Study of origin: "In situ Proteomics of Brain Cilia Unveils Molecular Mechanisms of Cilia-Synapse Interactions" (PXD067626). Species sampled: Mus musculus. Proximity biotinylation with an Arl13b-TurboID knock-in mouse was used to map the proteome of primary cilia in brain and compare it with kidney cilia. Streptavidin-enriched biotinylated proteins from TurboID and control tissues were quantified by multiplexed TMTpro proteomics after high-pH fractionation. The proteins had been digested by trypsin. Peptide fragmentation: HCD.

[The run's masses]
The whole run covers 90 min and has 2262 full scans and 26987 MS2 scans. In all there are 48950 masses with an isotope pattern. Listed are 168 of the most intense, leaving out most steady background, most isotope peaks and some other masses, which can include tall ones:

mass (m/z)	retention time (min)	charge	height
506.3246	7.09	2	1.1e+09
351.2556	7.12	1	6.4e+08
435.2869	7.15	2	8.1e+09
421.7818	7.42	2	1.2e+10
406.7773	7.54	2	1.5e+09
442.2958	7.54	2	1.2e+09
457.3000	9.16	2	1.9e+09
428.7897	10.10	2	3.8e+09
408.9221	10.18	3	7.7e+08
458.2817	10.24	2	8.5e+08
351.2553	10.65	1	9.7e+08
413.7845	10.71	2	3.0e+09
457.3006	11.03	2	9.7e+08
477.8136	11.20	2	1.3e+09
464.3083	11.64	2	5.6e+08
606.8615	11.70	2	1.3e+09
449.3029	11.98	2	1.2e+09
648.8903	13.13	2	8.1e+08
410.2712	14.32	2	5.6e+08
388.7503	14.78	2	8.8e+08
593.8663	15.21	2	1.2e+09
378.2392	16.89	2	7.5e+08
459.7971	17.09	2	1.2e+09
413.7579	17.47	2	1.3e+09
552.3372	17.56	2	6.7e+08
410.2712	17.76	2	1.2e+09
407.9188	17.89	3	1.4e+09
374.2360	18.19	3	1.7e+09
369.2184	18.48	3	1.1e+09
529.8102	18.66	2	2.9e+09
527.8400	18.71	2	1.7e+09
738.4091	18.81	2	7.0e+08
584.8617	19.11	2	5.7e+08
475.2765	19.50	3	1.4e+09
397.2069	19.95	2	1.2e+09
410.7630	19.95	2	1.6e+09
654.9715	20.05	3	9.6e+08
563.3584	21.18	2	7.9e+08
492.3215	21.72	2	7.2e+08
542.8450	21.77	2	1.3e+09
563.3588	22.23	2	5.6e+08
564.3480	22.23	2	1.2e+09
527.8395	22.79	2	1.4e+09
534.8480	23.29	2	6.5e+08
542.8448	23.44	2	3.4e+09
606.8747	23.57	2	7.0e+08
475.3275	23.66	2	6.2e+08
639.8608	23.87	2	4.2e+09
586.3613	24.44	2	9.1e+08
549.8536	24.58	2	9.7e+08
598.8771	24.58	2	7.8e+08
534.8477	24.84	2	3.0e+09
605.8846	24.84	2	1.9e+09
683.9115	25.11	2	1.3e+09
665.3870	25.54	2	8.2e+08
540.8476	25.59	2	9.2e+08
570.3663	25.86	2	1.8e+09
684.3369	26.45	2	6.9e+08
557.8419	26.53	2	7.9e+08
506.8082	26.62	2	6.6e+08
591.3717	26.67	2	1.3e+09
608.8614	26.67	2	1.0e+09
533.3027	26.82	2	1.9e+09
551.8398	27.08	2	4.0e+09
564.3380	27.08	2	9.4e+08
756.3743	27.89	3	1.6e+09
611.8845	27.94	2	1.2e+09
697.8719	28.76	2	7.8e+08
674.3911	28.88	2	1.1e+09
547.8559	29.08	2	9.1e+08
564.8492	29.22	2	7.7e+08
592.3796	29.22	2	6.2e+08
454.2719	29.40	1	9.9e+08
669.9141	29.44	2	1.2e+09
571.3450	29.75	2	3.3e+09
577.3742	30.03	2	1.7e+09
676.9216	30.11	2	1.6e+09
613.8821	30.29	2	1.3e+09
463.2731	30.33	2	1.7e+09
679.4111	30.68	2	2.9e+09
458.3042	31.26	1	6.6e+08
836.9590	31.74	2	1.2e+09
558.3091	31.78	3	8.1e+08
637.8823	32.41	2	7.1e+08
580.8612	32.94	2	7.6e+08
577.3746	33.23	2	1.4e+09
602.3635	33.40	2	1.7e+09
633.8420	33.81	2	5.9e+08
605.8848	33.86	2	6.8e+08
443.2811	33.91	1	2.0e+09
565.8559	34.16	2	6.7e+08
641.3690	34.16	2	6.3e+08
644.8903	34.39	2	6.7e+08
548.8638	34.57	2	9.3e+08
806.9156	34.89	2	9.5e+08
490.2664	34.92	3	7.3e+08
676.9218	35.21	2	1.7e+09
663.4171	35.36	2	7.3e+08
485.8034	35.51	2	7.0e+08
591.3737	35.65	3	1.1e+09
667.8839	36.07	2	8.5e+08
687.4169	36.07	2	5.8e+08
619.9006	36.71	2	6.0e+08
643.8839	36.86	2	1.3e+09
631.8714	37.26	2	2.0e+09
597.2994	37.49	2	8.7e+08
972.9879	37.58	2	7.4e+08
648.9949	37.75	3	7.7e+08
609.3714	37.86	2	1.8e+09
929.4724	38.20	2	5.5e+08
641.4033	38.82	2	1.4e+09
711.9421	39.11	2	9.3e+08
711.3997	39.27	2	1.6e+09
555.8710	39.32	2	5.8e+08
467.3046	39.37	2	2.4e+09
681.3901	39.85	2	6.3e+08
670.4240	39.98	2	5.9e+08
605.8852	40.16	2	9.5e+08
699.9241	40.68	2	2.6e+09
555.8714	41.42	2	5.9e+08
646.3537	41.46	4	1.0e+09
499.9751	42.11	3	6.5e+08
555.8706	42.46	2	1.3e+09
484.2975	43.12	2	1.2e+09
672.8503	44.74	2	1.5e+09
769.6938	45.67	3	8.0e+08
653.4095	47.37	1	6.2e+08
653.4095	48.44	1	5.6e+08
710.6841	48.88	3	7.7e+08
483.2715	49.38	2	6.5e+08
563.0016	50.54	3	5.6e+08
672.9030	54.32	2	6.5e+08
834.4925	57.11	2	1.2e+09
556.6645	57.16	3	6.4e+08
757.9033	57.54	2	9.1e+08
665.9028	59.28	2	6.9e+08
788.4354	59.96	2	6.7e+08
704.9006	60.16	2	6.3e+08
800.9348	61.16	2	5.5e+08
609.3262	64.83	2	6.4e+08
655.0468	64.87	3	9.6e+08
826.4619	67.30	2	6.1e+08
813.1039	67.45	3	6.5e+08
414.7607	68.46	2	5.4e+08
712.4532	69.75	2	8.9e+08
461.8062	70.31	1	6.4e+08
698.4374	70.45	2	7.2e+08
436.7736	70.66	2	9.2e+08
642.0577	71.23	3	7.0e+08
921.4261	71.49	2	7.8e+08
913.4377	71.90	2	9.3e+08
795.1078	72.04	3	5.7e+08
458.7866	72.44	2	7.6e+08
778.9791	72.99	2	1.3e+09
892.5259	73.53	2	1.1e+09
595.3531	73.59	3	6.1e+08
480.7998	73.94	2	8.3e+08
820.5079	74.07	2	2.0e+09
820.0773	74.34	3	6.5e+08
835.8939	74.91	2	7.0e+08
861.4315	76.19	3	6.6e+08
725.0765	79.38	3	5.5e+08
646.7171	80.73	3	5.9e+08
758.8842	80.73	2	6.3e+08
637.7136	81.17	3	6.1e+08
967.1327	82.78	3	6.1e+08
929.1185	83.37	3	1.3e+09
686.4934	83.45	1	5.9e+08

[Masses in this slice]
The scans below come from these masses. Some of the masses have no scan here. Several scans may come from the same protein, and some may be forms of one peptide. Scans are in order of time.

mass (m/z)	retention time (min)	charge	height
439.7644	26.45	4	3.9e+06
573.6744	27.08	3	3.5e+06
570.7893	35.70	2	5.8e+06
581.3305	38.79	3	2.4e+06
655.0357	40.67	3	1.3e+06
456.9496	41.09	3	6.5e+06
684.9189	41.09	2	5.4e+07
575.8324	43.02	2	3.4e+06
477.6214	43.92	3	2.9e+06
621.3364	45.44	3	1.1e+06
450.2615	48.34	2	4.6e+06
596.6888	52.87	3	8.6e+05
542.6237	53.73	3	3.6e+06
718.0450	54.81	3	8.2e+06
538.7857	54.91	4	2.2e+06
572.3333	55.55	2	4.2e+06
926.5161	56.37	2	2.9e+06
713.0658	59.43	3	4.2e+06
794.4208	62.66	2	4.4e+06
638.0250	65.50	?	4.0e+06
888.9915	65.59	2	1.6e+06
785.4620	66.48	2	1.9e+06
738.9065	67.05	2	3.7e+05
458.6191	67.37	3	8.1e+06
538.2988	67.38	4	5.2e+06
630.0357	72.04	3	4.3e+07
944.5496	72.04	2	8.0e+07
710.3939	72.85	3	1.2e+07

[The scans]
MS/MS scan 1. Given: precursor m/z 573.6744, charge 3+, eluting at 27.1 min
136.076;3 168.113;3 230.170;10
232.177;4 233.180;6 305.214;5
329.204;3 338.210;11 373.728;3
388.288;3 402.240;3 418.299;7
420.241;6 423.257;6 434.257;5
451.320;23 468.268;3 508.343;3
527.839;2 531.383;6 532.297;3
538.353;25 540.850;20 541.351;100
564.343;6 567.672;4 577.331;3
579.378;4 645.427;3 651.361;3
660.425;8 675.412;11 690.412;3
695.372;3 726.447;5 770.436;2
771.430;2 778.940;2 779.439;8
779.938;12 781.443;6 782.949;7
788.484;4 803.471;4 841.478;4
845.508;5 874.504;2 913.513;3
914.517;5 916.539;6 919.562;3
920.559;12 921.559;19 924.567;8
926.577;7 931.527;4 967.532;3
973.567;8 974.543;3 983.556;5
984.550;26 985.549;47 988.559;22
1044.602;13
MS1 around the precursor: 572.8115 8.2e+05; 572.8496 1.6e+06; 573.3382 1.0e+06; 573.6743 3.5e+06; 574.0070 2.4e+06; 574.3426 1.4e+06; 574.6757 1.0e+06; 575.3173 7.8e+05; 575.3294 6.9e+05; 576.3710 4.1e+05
Potential peptides: {"(+304.21)-LIEQGAGAHSK(+304.21)": "99%"}
Protein: Hamartin (Tsc1, Q9EP53)
Matched peaks: 305.214 whole tag; 329.204 y3-18(2+); 338.210 y3(2+); 373.728 y4(2+); 402.240 y5(2+); 418.299 b1; 451.320 y1; 531.383 b2; 538.353 y2; 567.672 precursor-18(3+); 651.361 y10(2+); 660.425 b3; 675.412 y3; 788.484 b4; 803.471 y5; 845.508 b5; 874.504 y6; 913.513 y7-18; 916.539 b6; 931.527 y7; 973.567 b7; 1044.602 b8

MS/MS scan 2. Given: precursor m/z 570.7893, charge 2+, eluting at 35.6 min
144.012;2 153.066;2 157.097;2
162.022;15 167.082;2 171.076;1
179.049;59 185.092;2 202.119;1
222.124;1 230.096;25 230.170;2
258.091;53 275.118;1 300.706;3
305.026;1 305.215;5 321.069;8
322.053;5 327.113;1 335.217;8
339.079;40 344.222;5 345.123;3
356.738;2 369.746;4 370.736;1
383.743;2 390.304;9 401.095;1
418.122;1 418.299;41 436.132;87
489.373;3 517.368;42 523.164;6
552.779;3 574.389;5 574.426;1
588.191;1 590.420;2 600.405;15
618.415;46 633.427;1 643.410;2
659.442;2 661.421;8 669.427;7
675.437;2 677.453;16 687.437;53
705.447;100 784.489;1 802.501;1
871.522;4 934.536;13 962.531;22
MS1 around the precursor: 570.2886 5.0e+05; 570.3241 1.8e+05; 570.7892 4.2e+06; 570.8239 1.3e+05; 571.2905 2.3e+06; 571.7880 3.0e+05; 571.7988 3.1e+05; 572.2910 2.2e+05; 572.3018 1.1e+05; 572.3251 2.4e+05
Potential peptides: {"(+304.21)-LVTSPC(+57.02)C(+57.02)": "99%"}
Protein: Heat shock protein HSP 90-alpha (Hsp90aa1, P07901)
Matched peaks: 157.097 int(SP-28); 167.082 int(SP-18); 179.049 y1; 185.092 int(SP); 230.096 int(PC(+57.02)-28); 258.091 int(PC(+57.02)); 305.215 whole tag; 321.069 y2-18; 327.113 int(SPC(+57.02)-18); 339.079 y2; 345.123 int(SPC(+57.02)); 390.304 a1; 418.122 y3-18; 418.299 b1; 436.132 y3; 489.373 a2; 517.368 b2; 523.164 y4; 590.420 a3; 600.405 b3-18; 618.415 b3; 677.453 a4; 687.437 b4-18; 705.447 b4; 784.489 b5-18; 802.501 b5; 934.536 a6; 962.531 b6

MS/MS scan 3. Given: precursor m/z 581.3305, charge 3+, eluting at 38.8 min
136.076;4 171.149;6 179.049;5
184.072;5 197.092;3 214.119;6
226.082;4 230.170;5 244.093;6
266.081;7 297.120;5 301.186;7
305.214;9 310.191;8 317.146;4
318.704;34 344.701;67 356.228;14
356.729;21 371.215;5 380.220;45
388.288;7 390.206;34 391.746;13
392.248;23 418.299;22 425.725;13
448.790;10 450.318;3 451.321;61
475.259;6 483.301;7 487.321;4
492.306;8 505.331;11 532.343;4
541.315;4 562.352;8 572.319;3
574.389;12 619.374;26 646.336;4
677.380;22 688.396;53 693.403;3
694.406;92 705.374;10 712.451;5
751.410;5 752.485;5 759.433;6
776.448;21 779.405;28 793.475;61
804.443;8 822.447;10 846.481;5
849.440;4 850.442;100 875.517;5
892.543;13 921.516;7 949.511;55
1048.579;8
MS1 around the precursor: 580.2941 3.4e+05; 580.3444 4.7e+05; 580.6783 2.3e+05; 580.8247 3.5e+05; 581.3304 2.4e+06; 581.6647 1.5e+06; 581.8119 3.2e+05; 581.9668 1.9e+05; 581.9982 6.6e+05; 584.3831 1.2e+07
Potential peptides: unassigned

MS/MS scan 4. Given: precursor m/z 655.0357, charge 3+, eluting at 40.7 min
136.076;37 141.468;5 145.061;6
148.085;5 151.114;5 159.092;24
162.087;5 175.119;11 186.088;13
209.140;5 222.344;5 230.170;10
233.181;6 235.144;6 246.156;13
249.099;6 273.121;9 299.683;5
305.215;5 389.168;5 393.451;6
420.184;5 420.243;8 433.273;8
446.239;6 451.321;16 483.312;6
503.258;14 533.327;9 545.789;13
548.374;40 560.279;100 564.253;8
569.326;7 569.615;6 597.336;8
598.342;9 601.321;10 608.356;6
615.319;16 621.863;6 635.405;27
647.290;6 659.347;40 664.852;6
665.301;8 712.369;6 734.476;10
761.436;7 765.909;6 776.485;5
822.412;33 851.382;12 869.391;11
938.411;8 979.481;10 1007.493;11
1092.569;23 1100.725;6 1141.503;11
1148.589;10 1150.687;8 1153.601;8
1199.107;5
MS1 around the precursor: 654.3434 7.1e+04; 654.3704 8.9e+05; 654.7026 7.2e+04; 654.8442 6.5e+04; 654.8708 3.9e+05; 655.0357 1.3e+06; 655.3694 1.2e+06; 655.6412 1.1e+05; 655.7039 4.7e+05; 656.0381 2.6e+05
Potential peptides: {"(+304.21)-QLGSEC(+57.02)LHVSPK(+304.21)": "99%"}
Protein: Acyl-coenzyme A thioesterase 1 (Acot1, O55137)
Matched peaks: 305.215 whole tag; 433.273 b1; 451.321 y1; 548.374 y2; 615.319 b8(2+); 635.405 y3; 664.852 b9(2+); 734.476 y4; 979.481 b6; 1092.569 b7

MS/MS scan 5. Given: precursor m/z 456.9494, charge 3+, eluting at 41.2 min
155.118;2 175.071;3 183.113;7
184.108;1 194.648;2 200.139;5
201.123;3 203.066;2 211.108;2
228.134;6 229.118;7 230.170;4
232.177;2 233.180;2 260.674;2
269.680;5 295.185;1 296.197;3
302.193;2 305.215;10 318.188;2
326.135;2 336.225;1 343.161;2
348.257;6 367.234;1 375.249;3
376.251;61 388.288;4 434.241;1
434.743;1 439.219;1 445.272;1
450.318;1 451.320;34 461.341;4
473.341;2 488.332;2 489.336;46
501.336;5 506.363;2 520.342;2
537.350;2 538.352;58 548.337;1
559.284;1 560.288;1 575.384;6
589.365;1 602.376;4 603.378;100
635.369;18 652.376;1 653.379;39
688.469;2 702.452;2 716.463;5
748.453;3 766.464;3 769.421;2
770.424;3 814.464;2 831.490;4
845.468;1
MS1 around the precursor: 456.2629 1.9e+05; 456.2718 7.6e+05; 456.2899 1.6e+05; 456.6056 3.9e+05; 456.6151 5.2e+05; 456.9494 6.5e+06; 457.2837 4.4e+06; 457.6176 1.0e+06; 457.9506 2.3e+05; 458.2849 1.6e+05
Potential peptides: {"(+304.21)-AINLDSK(+304.21)": "99%"}
Protein: Regulator of G-protein signaling 7 (Rgs7, O54829)
Matched peaks: 175.071 int(DS-28); 200.139 int(IN-28); 201.123 int(LD-28); 203.066 int(DS); 228.134 int(IN); 229.118 int(LD); 260.674 y2-18(2+); 269.680 y2(2+); 305.215 whole tag; 318.188 y3-18(2+); 343.161 int(NLD); 348.257 a1; 376.251 b1; 451.320 y1; 461.341 a2; 489.336 b2; 520.342 y2-18; 538.352 y2; 575.384 a3; 603.378 b3; 635.369 y3-18; 653.379 y3; 688.469 a4; 716.463 b4; 748.453 y4-18; 766.464 y4; 814.464 b5-17; 831.490 b5

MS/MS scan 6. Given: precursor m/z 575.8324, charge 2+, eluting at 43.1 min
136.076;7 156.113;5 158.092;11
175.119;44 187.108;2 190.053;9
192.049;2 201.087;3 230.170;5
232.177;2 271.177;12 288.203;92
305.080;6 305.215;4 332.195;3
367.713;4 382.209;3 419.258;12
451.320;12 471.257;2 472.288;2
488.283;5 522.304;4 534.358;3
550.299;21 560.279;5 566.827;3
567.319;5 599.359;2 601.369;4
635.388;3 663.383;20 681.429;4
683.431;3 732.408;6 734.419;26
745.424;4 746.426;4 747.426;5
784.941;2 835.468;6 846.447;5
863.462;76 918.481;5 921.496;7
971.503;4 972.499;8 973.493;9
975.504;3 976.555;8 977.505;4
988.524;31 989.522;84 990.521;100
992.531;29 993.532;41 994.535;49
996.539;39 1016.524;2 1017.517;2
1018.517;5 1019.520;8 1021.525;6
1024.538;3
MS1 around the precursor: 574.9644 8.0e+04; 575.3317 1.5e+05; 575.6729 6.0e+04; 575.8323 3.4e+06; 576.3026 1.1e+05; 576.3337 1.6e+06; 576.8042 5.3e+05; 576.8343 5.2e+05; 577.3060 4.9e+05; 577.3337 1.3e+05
Potential peptides: {"(+304.21)-NMIAELR": "99%"}
Protein: Hamartin (Tsc1, Q9EP53)
Matched peaks: 158.092 y1-17; 175.119 y1; 271.177 y2-17; 288.203 y2; 305.215 whole tag; 419.258 b1; 471.257 y4-17; 488.283 y4; 522.304 a2; 550.299 b2; 566.827 precursor-18(2+); 567.319 precursor-17(2+); 601.369 y5; 635.388 a3; 663.383 b3; 732.408 y6; 734.419 b4; 835.468 a5; 863.462 b5; 976.555 b6

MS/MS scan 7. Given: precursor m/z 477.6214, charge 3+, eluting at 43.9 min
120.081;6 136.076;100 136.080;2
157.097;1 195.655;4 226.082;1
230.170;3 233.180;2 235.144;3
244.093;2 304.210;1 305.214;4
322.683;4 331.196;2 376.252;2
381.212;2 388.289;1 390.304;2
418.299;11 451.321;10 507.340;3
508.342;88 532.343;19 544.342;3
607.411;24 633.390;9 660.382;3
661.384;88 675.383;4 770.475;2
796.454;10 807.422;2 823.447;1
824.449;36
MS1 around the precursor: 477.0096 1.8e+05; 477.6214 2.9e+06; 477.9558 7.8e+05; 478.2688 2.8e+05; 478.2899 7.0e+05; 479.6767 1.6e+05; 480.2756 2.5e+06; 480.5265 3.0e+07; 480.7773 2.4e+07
Potential peptides: {"(+304.21)-INEYVGK(+304.21)": "99%"}
Protein: Hamartin (Tsc1, Q9EP53)
Matched peaks: 136.076 immonium Y; 157.097 int(VG); 226.082 int(NE-18); 244.093 int(NE); 304.210 y3(2+); 305.214 whole tag; 390.304 a1; 418.299 b1; 451.321 y1; 508.342 y2; 532.343 b2; 607.411 y3; 633.390 a3; 661.384 b3; 770.475 y4; 796.454 a4; 807.422 b4-17; 824.449 b4

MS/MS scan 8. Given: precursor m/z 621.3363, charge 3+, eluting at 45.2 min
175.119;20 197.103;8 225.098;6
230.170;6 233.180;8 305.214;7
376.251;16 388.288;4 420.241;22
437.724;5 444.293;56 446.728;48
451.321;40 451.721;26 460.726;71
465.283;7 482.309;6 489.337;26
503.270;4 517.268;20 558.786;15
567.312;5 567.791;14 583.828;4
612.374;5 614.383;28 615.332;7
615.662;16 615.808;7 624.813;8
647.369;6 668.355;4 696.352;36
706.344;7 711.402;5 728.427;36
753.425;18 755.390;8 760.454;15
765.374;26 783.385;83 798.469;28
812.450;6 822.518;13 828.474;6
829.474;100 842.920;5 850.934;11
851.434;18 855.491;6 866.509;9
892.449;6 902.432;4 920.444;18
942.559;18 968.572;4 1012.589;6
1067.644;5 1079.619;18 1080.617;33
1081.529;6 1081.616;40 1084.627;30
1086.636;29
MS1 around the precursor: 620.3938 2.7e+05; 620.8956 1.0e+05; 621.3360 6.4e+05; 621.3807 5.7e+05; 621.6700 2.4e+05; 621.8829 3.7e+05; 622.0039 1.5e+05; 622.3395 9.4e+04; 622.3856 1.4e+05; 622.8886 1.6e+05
Potential peptides: {"(+304.21)-DFESHITNYK(+304.21)": "99%"}
Protein: Eukaryotic translation initiation factor 3 subunit C (Eif3c, Q8R1B4)
Matched peaks: 197.103 int(SH-28); 225.098 int(SH); 305.214 whole tag; 420.241 b1; 451.321 y1; 451.721 b5-18(2+); 460.726 b5(2+); 517.268 b6(2+); 558.786 b7-18(2+); 567.312 b2; 567.791 b7(2+); 583.828 y7(2+); 614.383 y2; 615.332 precursor-18(3+); 615.662 precursor-17(3+); 615.808 b8-18(2+); 624.813 b8(2+); 668.355 a3; 696.352 b3; 706.344 b9(2+); 711.402 y3-17; 728.427 y3; 755.390 a4; 765.374 b4-18; 783.385 b4; 812.450 y4-17; 829.474 y4; 892.449 a5; 902.432 b5-18; 920.444 b5; 942.559 y5; 1079.619 y6

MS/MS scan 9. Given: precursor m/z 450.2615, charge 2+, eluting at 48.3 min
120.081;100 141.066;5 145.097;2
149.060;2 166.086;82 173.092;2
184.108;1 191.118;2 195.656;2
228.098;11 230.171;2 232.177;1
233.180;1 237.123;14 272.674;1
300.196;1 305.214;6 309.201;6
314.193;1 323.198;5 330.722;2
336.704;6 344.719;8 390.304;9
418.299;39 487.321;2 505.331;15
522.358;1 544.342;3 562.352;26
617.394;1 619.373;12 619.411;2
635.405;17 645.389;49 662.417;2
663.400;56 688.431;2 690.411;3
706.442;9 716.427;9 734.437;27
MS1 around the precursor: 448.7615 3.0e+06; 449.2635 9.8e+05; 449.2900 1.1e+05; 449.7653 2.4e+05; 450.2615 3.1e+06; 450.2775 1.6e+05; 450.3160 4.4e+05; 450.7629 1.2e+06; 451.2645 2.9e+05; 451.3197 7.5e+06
Potential peptides: no reliable match

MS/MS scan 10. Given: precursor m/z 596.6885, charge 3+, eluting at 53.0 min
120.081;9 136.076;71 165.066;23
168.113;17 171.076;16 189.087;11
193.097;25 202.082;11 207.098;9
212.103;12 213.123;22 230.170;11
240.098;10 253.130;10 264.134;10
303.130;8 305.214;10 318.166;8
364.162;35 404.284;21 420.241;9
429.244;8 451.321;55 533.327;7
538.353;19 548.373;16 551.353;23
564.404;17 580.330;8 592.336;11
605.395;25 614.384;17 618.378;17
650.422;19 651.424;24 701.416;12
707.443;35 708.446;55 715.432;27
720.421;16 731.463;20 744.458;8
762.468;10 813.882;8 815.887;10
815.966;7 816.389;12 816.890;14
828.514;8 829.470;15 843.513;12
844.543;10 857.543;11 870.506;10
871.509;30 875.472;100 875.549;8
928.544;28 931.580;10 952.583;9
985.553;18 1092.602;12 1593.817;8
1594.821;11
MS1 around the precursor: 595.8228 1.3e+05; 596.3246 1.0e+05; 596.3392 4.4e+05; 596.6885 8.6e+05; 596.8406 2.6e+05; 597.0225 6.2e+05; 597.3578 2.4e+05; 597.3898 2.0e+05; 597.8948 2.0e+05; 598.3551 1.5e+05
Potential peptides: {"(+304.21)-ELAIISHDGPK(+304.21)": "99%"}
Protein: MKIAA0357 protein (mKIAA0357, Q80U29)
Matched peaks: 305.214 whole tag; 420.241 y5-18(2+); 429.244 y5(2+); 451.321 y1; 548.373 y2; 592.336 b8(2+); 605.395 y3; 618.378 b3; 720.421 y4; 731.463 b4; 844.543 b5; 931.580 b6

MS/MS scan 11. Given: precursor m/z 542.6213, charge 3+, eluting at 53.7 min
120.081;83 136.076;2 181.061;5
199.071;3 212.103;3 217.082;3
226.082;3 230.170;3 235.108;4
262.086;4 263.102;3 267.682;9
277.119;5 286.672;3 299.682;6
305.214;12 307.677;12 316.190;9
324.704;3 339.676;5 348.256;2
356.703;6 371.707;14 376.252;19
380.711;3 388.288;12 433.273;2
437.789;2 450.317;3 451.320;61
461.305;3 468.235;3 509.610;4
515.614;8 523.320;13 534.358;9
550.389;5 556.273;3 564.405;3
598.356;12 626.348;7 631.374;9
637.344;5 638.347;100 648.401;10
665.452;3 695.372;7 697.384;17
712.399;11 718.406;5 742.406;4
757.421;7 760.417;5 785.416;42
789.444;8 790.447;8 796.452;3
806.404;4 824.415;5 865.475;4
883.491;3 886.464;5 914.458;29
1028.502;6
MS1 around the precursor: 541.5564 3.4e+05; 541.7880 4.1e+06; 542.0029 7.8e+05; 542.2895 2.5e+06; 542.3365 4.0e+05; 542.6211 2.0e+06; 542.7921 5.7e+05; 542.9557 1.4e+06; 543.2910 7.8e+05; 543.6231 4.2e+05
Potential peptides: {"(+304.21)-AFDFENM(+15.99)K(+304.21)": "99%"}
Protein: Rab GDP dissociation inhibitor alpha (Gdi1, P50396)
Matched peaks: 120.081 immonium F; 235.108 int(FD-28); 262.086 int(NM(+15.99)); 263.102 int(FD); 267.682 y2-64(2+); 277.119 int(FE); 299.682 y2(2+); 305.214 whole tag; 324.704 y3-64(2+); 348.256 a1; 356.703 y3(2+); 376.252 b1; 451.320 y1; 523.320 b2; 534.358 y2-64; 598.356 y2; 638.347 b3; 648.401 y3-64; 695.372 y3-17; 712.399 y3; 757.421 a4; 785.416 b4; 824.415 y4-17; 886.464 a5; 914.458 b5; 1028.502 b6

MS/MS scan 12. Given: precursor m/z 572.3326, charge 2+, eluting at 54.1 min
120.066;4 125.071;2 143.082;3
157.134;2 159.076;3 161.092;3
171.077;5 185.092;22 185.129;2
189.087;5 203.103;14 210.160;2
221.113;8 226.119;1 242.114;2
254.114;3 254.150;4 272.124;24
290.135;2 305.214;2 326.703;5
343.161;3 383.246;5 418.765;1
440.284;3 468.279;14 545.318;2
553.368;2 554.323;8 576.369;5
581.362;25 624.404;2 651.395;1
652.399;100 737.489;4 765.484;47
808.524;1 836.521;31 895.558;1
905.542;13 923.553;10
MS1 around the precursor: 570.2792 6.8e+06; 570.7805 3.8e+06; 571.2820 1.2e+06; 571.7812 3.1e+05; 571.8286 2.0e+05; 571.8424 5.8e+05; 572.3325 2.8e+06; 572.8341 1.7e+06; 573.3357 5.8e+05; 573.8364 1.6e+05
Potential peptides: {"(+304.21)-YIAIASTT": "99%"}
Protein: Rab GDP dissociation inhibitor alpha (Gdi1, P50396)
Matched peaks: 120.066 y1; 157.134 int(IA-28); 159.076 int(AS); 161.092 int(ST-28); 171.077 int(ST-18); 185.129 int(IA); 189.087 int(ST); 203.103 y2-18; 221.113 y2; 290.135 y3-18; 305.214 whole tag; 440.284 a1; 468.279 b1; 553.368 a2; 581.362 b2; 624.404 a3; 652.399 b3; 737.489 a4; 765.484 b4; 808.524 a5; 836.521 b5; 895.558 a6; 905.542 b6-18; 923.553 b6

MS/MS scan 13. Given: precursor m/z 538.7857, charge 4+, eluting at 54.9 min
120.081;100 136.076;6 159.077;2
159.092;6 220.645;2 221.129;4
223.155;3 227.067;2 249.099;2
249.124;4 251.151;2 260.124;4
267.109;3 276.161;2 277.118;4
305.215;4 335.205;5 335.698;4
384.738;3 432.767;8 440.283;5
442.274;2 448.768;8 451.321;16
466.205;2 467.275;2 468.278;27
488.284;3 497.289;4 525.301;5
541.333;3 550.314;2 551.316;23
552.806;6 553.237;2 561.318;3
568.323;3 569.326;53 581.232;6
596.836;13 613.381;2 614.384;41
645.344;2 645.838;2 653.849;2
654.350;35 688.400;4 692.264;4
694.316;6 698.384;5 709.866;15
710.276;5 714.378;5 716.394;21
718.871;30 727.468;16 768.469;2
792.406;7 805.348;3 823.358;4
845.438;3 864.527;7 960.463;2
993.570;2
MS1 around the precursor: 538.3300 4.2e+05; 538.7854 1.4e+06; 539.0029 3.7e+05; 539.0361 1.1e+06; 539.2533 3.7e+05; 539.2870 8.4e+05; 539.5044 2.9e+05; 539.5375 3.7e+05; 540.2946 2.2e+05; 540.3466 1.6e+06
Potential peptides: {"(+304.21)-YTFEDAQEHIYK(+304.21)": "99%"}
Protein: Regulator of G-protein signaling 7 (Rgs7, O54829) (or a close relative)
Matched peaks: 120.081 immonium F; 136.076 immonium Y; 221.129 int(TF-28); 223.155 int(HI-28); 249.099 int(EH-18); 249.124 int(TF); 251.151 int(HI); 267.109 int(EH); 277.118 int(FE); 305.215 whole tag; 432.767 y4(2+); 440.283 a1; 451.321 y1; 466.205 int(AQEH); 468.278 b1; 488.284 y5-18(2+); 497.289 y5(2+); 541.333 a2; 551.316 b2-18; 552.806 y6-17(2+); 561.318 y6(2+); 569.326 b2; 596.836 y7(2+); 614.384 y2; 645.344 y8-18(2+); 645.838 y8-17(2+); 654.350 y8(2+); 688.400 a3; 698.384 b3-18; 709.866 y9-18(2+); 716.394 b3; 718.871 y9(2+); 727.468 y3; 792.406 y10(2+); 845.438 b4; 864.527 y4; 960.463 b5; 993.570 y5

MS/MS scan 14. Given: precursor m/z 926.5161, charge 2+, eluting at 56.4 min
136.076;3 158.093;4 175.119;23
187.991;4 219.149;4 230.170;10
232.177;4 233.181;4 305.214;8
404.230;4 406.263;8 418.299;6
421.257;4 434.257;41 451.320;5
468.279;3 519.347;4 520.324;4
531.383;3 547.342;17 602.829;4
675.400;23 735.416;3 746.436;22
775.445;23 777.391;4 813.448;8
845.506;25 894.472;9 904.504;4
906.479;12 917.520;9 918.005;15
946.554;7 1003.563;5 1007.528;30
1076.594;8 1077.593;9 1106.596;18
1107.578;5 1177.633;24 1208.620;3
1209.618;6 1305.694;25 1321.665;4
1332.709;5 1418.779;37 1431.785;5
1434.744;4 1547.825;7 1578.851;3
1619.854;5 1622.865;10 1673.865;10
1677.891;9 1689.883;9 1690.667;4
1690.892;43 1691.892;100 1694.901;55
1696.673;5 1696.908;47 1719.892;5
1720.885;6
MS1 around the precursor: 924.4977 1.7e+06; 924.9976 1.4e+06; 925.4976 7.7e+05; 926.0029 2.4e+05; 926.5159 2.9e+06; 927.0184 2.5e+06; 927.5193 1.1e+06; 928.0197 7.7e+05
Potential peptides: {"(+304.21)-EIQAVTGNSQVFVR": "99%"}
Protein: Retinol dehydrogenase 11 (Rdh11, Q9QYF1)
Matched peaks: 158.093 y1-17; 175.119 y1; 305.214 whole tag; 404.230 y3-17; 406.263 a1; 421.257 y3; 434.257 b1; 519.347 a2; 520.324 y4; 547.342 b2; 675.400 b3; 735.416 y6; 746.436 b4; 845.506 b5; 906.479 y8; 917.520 precursor-18(2+); 918.005 precursor-17(2+); 946.554 b6; 1007.528 y9; 1106.596 y10; 1177.633 y11; 1305.694 y12; 1332.709 b10; 1418.779 y13; 1431.785 b11; 1578.851 b12

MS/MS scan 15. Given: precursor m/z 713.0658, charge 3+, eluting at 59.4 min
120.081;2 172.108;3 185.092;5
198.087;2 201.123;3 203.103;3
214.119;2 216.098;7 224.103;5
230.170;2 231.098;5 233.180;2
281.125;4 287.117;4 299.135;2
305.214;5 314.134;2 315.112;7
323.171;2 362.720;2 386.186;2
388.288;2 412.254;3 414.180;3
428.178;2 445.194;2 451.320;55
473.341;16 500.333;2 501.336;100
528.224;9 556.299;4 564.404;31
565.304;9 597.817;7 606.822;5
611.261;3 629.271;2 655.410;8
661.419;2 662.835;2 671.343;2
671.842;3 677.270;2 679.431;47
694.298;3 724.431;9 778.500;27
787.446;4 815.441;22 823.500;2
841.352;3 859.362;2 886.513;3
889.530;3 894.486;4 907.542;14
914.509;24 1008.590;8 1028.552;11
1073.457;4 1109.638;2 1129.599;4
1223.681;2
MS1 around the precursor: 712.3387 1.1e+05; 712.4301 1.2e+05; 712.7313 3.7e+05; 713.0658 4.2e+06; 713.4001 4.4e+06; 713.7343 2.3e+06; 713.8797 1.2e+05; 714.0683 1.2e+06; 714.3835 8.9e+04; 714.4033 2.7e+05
Potential peptides: {"(+304.21)-PVPGC(+57.02)VNTTEVDIK(+304.21)": "99%"}
Protein: Regulator of G-protein signaling 7 (Rgs7, O54829)
Matched peaks: 185.092 int(TT-18); 198.087 int(NT-18); 203.103 int(TT); 214.119 int(VN); 216.098 int(NT); 231.098 int(TE); 305.214 whole tag; 315.112 int(PGC(+57.02)); 414.180 int(VPGC(+57.02)); 445.194 int(TEVD); 451.320 y1; 473.341 a2; 501.336 b2; 528.224 int(PGC(+57.02)VN); 564.404 y2; 629.271 int(PGC(+57.02)VNT); 655.410 b4; 661.419 y3-18; 679.431 y3; 778.500 y4; 787.446 a5; 815.441 b5; 886.513 a6; 889.530 y5-18; 907.542 y5; 914.509 b6; 1008.590 y6; 1028.552 b7; 1109.638 y7; 1129.599 b8; 1223.681 y8

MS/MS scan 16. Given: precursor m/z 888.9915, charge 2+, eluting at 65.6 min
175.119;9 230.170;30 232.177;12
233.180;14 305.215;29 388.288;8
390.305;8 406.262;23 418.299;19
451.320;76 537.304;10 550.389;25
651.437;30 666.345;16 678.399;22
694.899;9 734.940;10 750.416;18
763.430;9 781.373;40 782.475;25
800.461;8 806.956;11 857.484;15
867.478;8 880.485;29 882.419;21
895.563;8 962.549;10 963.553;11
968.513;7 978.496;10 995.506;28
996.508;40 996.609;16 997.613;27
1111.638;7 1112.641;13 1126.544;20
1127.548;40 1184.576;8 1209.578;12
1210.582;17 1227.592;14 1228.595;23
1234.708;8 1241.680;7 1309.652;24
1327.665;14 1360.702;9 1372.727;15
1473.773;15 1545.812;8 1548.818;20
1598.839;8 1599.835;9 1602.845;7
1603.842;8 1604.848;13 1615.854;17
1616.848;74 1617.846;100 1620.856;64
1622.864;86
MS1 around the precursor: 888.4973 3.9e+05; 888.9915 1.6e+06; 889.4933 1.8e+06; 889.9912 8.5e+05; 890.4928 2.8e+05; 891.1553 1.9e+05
Potential peptides: {"(+304.21)-TMEDTLMTVK(+304.21)": "99%"}
Protein: Arfaptin-2 (Arfip2, Q8K221)
Matched peaks: 305.215 whole tag; 406.262 b1; 451.320 y1; 537.304 b2; 550.389 y2; 651.437 y3; 666.345 b3; 781.373 b4; 782.475 y4; 880.485 precursor-17(2+); 882.419 b5; 895.563 y5; 995.506 b6; 996.609 y6; 1111.638 y7; 1126.544 b7; 1209.578 b8-18; 1210.582 b8-18 isotope; 1227.592 b8

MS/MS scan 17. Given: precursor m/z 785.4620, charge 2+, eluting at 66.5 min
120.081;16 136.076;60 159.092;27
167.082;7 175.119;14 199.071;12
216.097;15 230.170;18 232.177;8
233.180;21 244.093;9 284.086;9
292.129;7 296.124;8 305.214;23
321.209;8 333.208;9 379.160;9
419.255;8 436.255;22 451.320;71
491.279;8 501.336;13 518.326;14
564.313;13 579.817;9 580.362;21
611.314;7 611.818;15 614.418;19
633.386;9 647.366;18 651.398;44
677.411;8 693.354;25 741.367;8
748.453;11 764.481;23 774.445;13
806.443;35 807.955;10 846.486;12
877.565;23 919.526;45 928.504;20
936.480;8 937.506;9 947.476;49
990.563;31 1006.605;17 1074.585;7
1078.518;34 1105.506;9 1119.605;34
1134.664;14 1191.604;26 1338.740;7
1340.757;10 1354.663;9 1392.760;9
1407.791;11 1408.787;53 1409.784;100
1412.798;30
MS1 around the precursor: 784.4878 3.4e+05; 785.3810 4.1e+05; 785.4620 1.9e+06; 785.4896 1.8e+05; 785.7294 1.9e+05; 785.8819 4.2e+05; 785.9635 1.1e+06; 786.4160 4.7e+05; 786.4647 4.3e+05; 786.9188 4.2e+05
Potential peptides: {"(+304.21)-MQELLAEK(+304.21)": "99%"}
Protein: Pleckstrin homology domain-containing family D member 1 (Plekhd1, B2RPU2)
Matched peaks: 305.214 whole tag; 436.255 b1; 451.320 y1; 564.313 b2; 580.362 y2; 633.386 y3-18; 651.398 y3; 693.354 b3; 764.481 y4; 806.443 b4; 877.565 y5; 919.526 b5; 990.563 b6; 1006.605 y6; 1119.605 b7; 1134.664 y7

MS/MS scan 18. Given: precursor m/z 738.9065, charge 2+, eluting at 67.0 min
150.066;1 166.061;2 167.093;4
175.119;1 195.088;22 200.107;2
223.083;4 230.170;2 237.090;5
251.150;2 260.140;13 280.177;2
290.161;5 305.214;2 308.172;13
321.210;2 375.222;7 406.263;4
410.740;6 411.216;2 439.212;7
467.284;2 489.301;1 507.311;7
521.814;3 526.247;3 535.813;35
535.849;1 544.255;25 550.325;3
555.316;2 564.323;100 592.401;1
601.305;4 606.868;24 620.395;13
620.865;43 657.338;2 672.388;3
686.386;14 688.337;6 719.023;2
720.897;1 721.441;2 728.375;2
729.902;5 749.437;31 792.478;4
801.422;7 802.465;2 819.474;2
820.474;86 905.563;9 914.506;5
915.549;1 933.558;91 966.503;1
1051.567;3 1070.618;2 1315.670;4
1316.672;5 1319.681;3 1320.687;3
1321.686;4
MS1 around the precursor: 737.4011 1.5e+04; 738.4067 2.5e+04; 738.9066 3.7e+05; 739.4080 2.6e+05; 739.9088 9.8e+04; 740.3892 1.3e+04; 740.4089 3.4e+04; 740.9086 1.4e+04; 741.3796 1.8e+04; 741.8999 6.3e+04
Potential peptides: {"(+304.21)-TTIEAIHGLMS": "99%"}
Protein: COP9 signalosome complex subunit 5 (Cops5, O35864)
Matched peaks: 167.093 int(HG-28); 195.088 int(HG); 237.090 y2; 251.150 int(IH); 305.214 whole tag; 308.172 int(IHG); 406.263 b1; 439.212 int(HGLM); 489.301 b2-18; 507.311 b2; 526.247 y5-18; 535.813 b7(2+); 544.255 y5; 555.316 b8-18(2+); 564.323 b8(2+); 592.401 a3; 620.395 b3; 620.865 b9(2+); 657.338 y6; 686.386 b10(2+); 721.441 a4; 728.375 y7; 729.902 precursor-18(2+); 749.437 b4; 792.478 a5; 802.465 b5-18; 820.474 b5; 905.563 a6; 915.549 b6-18; 933.558 b6; 1070.618 b7

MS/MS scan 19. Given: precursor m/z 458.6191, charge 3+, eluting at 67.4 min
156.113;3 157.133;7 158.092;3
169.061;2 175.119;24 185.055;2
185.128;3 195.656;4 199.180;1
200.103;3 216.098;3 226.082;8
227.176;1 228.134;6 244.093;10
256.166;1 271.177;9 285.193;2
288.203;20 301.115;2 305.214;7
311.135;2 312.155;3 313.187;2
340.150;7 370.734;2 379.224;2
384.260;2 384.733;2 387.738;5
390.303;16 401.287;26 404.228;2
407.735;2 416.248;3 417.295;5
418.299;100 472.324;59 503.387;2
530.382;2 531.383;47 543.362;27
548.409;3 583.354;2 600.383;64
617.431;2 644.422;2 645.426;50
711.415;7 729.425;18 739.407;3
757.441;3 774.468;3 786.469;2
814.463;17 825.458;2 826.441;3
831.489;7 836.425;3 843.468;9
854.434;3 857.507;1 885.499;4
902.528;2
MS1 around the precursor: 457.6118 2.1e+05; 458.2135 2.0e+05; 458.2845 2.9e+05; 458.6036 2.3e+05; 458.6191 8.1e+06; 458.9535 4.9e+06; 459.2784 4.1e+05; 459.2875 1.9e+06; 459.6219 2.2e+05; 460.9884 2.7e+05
Potential peptides: {"(+304.21)-IINEGAAILR": "99%"}
Protein: Serine/threonine-protein phosphatase 2B catalytic subunit beta isoform (Ppp3cb, P48453)
Matched peaks: 157.133 int(AI-28); 158.092 y1-17; 175.119 y1; 185.128 int(AI); 199.180 int(IL-28); 200.103 int(GAA); 216.098 int(NE-28); 226.082 int(NE-18); 227.176 int(IL); 228.134 int(IN); 244.093 int(NE); 256.166 int(AAI); 271.177 y2-17; 288.203 y2; 301.115 int(NEG); 305.214 whole tag; 313.187 int(GAAI); 384.260 y3-17; 390.303 a1; 401.287 y3; 418.299 b1; 472.324 y4; 503.387 a2; 531.383 b2; 543.362 y5; 583.354 y6-17; 600.383 y6; 617.431 a3; 645.426 b3; 711.415 y7-18; 729.425 y7; 757.441 b4-17; 774.468 b4; 814.463 b5-17; 825.458 y8-18; 826.441 y8-17; 831.489 b5; 843.468 y8; 885.499 b6-17; 902.528 b6

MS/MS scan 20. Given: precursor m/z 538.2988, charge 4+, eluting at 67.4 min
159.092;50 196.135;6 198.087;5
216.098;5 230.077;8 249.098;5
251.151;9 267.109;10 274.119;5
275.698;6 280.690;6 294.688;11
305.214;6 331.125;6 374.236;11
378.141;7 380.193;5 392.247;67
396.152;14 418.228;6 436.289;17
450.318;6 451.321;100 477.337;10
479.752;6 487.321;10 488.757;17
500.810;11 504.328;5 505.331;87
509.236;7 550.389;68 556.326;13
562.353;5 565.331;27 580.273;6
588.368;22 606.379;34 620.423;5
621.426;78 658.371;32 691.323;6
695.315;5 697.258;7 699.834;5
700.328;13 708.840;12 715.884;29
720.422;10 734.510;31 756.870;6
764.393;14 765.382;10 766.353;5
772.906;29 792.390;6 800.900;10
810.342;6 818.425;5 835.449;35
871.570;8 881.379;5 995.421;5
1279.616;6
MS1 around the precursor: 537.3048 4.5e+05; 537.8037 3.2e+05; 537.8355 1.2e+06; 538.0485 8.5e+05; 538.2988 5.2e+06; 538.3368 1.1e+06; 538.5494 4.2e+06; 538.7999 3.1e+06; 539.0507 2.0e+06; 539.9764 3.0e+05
Potential peptides: {"(+304.21)-SLTNDWEEHLAVK(+304.21)": "99%"}
Protein: Heat shock protein HSP 90-alpha (Hsp90aa1, P07901)
Matched peaks: 159.092 immonium W; 198.087 int(TN-18); 216.098 int(TN); 230.077 int(ND); 249.098 int(EH-18); 251.151 int(HL); 267.109 int(EH); 275.698 y2(2+); 305.214 whole tag; 331.125 int(TND); 378.141 int(EEH-18); 380.193 int(EHL); 392.247 b1; 396.152 int(EEH); 436.289 y5(2+); 451.321 y1; 477.337 a2; 487.321 b2-18; 500.810 y6(2+); 505.331 b2; 509.236 int(EEHL); 550.389 y2; 556.326 y7-18(2+); 565.331 y7(2+); 588.368 b3-18; 606.379 b3; 621.426 y3; 658.371 y8(2+); 699.834 b9-18(2+); 700.328 b9-17(2+); 708.840 b9(2+); 715.884 y9(2+); 720.422 b4; 734.510 y4; 756.870 b10-17(2+); 764.393 y10-17(2+); 765.382 b10(2+); 772.906 y10(2+); 792.390 b11-17(2+); 800.900 b11(2+); 818.425 b5-17; 835.449 b5; 871.570 y5; 1279.616 b8

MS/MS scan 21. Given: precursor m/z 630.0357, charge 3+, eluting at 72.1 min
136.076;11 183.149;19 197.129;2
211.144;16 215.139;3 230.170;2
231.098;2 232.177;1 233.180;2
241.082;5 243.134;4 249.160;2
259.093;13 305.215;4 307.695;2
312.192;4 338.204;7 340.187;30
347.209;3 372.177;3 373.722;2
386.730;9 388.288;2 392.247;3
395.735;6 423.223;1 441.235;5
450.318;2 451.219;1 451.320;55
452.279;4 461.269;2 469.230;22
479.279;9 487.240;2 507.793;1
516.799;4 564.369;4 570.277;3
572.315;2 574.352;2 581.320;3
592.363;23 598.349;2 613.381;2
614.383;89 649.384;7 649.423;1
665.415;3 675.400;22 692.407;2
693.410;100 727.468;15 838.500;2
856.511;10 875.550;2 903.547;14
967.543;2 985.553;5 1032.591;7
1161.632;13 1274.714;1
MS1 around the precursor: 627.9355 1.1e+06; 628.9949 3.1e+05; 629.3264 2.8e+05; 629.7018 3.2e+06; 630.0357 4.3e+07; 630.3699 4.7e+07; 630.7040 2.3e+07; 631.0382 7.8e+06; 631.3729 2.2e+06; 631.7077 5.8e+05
Potential peptides: {"(+304.21)-SSITPLEELYK(+304.21)": "99%"}
Protein: Rab GDP dissociation inhibitor alpha (Gdi1, P50396)
Matched peaks: 136.076 immonium Y; 183.149 int(PL-28); 197.129 int(IT-18); 211.144 int(PL); 215.139 int(IT); 231.098 int(EE-28); 241.082 int(EE-18); 243.134 int(LE); 259.093 int(EE); 305.215 whole tag; 307.695 y2(2+); 312.192 int(ITP); 340.187 int(PLE); 372.177 int(LEE); 392.247 b1; 441.235 int(TPLE); 451.320 y1; 461.269 b2-18; 469.230 int(PLEE); 479.279 b2; 564.369 a3; 574.352 b3-18; 592.363 b3; 598.349 y7(2+); 614.383 y2; 665.415 a4; 675.400 b4-18; 693.410 b4; 727.468 y3; 838.500 y4-18; 856.511 y4; 875.550 a6; 903.547 b6; 967.543 y5-18; 985.553 y5; 1032.591 b7; 1161.632 b8; 1274.714 b9

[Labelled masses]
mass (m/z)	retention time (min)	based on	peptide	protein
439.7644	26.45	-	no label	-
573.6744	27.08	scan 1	(+304.21)-LIEQGAGAHSK(+304.21)	Tsc1
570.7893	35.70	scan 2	(+304.21)-LVTSPC(+57.02)C(+57.02)	Hsp90aa1
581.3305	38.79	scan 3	no label	-
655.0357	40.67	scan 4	(+304.21)-QLGSEC(+57.02)LHVSPK(+304.21)	Acot1
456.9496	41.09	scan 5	(+304.21)-AINLDSK(+304.21)	Rgs7
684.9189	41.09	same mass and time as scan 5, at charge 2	(+304.21)-AINLDSK(+304.21)	Rgs7
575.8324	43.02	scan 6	(+304.21)-NMIAELR	Tsc1
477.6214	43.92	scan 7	(+304.21)-INEYVGK(+304.21)	Tsc1
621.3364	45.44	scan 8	(+304.21)-DFESHITNYK(+304.21)	Eif3c
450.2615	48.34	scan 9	no label	-
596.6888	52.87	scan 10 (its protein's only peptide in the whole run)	(+304.21)-ELAIISHDGPK(+304.21)	MKIAA0357 protein (Q80U29) (rests on one peptide)
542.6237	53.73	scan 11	(+304.21)-AFDFENM(+15.99)K(+304.21)	Gdi1
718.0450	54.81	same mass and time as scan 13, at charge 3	(+304.21)-YTFEDAQEHIYK(+304.21)	Rgs7 (or a close relative)
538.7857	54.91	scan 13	(+304.21)-YTFEDAQEHIYK(+304.21)	Rgs7 (or a close relative)
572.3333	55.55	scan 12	(+304.21)-YIAIASTT	Gdi1
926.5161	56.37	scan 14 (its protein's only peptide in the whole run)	(+304.21)-EIQAVTGNSQVFVR	Rdh11 (rests on one peptide)
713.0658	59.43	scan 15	(+304.21)-PVPGC(+57.02)VNTTEVDIK(+304.21)	Rgs7
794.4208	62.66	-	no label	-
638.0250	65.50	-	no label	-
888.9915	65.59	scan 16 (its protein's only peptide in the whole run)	(+304.21)-TMEDTLMTVK(+304.21)	Arfip2 (rests on one peptide)
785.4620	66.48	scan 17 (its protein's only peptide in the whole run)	(+304.21)-MQELLAEK(+304.21)	Plekhd1 (rests on one peptide)
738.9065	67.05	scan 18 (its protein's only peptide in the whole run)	(+304.21)-TTIEAIHGLMS	Cops5 (rests on one peptide)
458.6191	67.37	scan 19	(+304.21)-IINEGAAILR	Ppp3cb
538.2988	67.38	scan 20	(+304.21)-SLTNDWEEHLAVK(+304.21)	Hsp90aa1
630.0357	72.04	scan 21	(+304.21)-SSITPLEELYK(+304.21)	Gdi1
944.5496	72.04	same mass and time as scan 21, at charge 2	(+304.21)-SSITPLEELYK(+304.21)	Gdi1
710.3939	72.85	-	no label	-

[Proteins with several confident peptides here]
- Scans 1, 6 and 7: 3 peptides of Hamartin (Tsc1, Q9EP53). These scans cover residues 76-82, 649-659 and 802-808 of its 1161 residues.
- Scans 2 and 20: 2 peptides of Heat shock protein HSP 90-alpha (Hsp90aa1, P07901). These scans cover residues 316-328 and 593-599 of its 733 residues.
- Scans 5, 13 and 15: 3 peptides of Regulator of G-protein signaling 7 (Rgs7, O54829). These scans cover residues 202-215, 396-402 and 417-428 of its 469 residues. 1 of the peptides could also come from a close relative.
- Scans 11, 12 and 21: 3 peptides of Rab GDP dissociation inhibitor alpha (Gdi1, P50396). These scans cover residues 44-54, 349-356 and 428-435 of its 447 residues.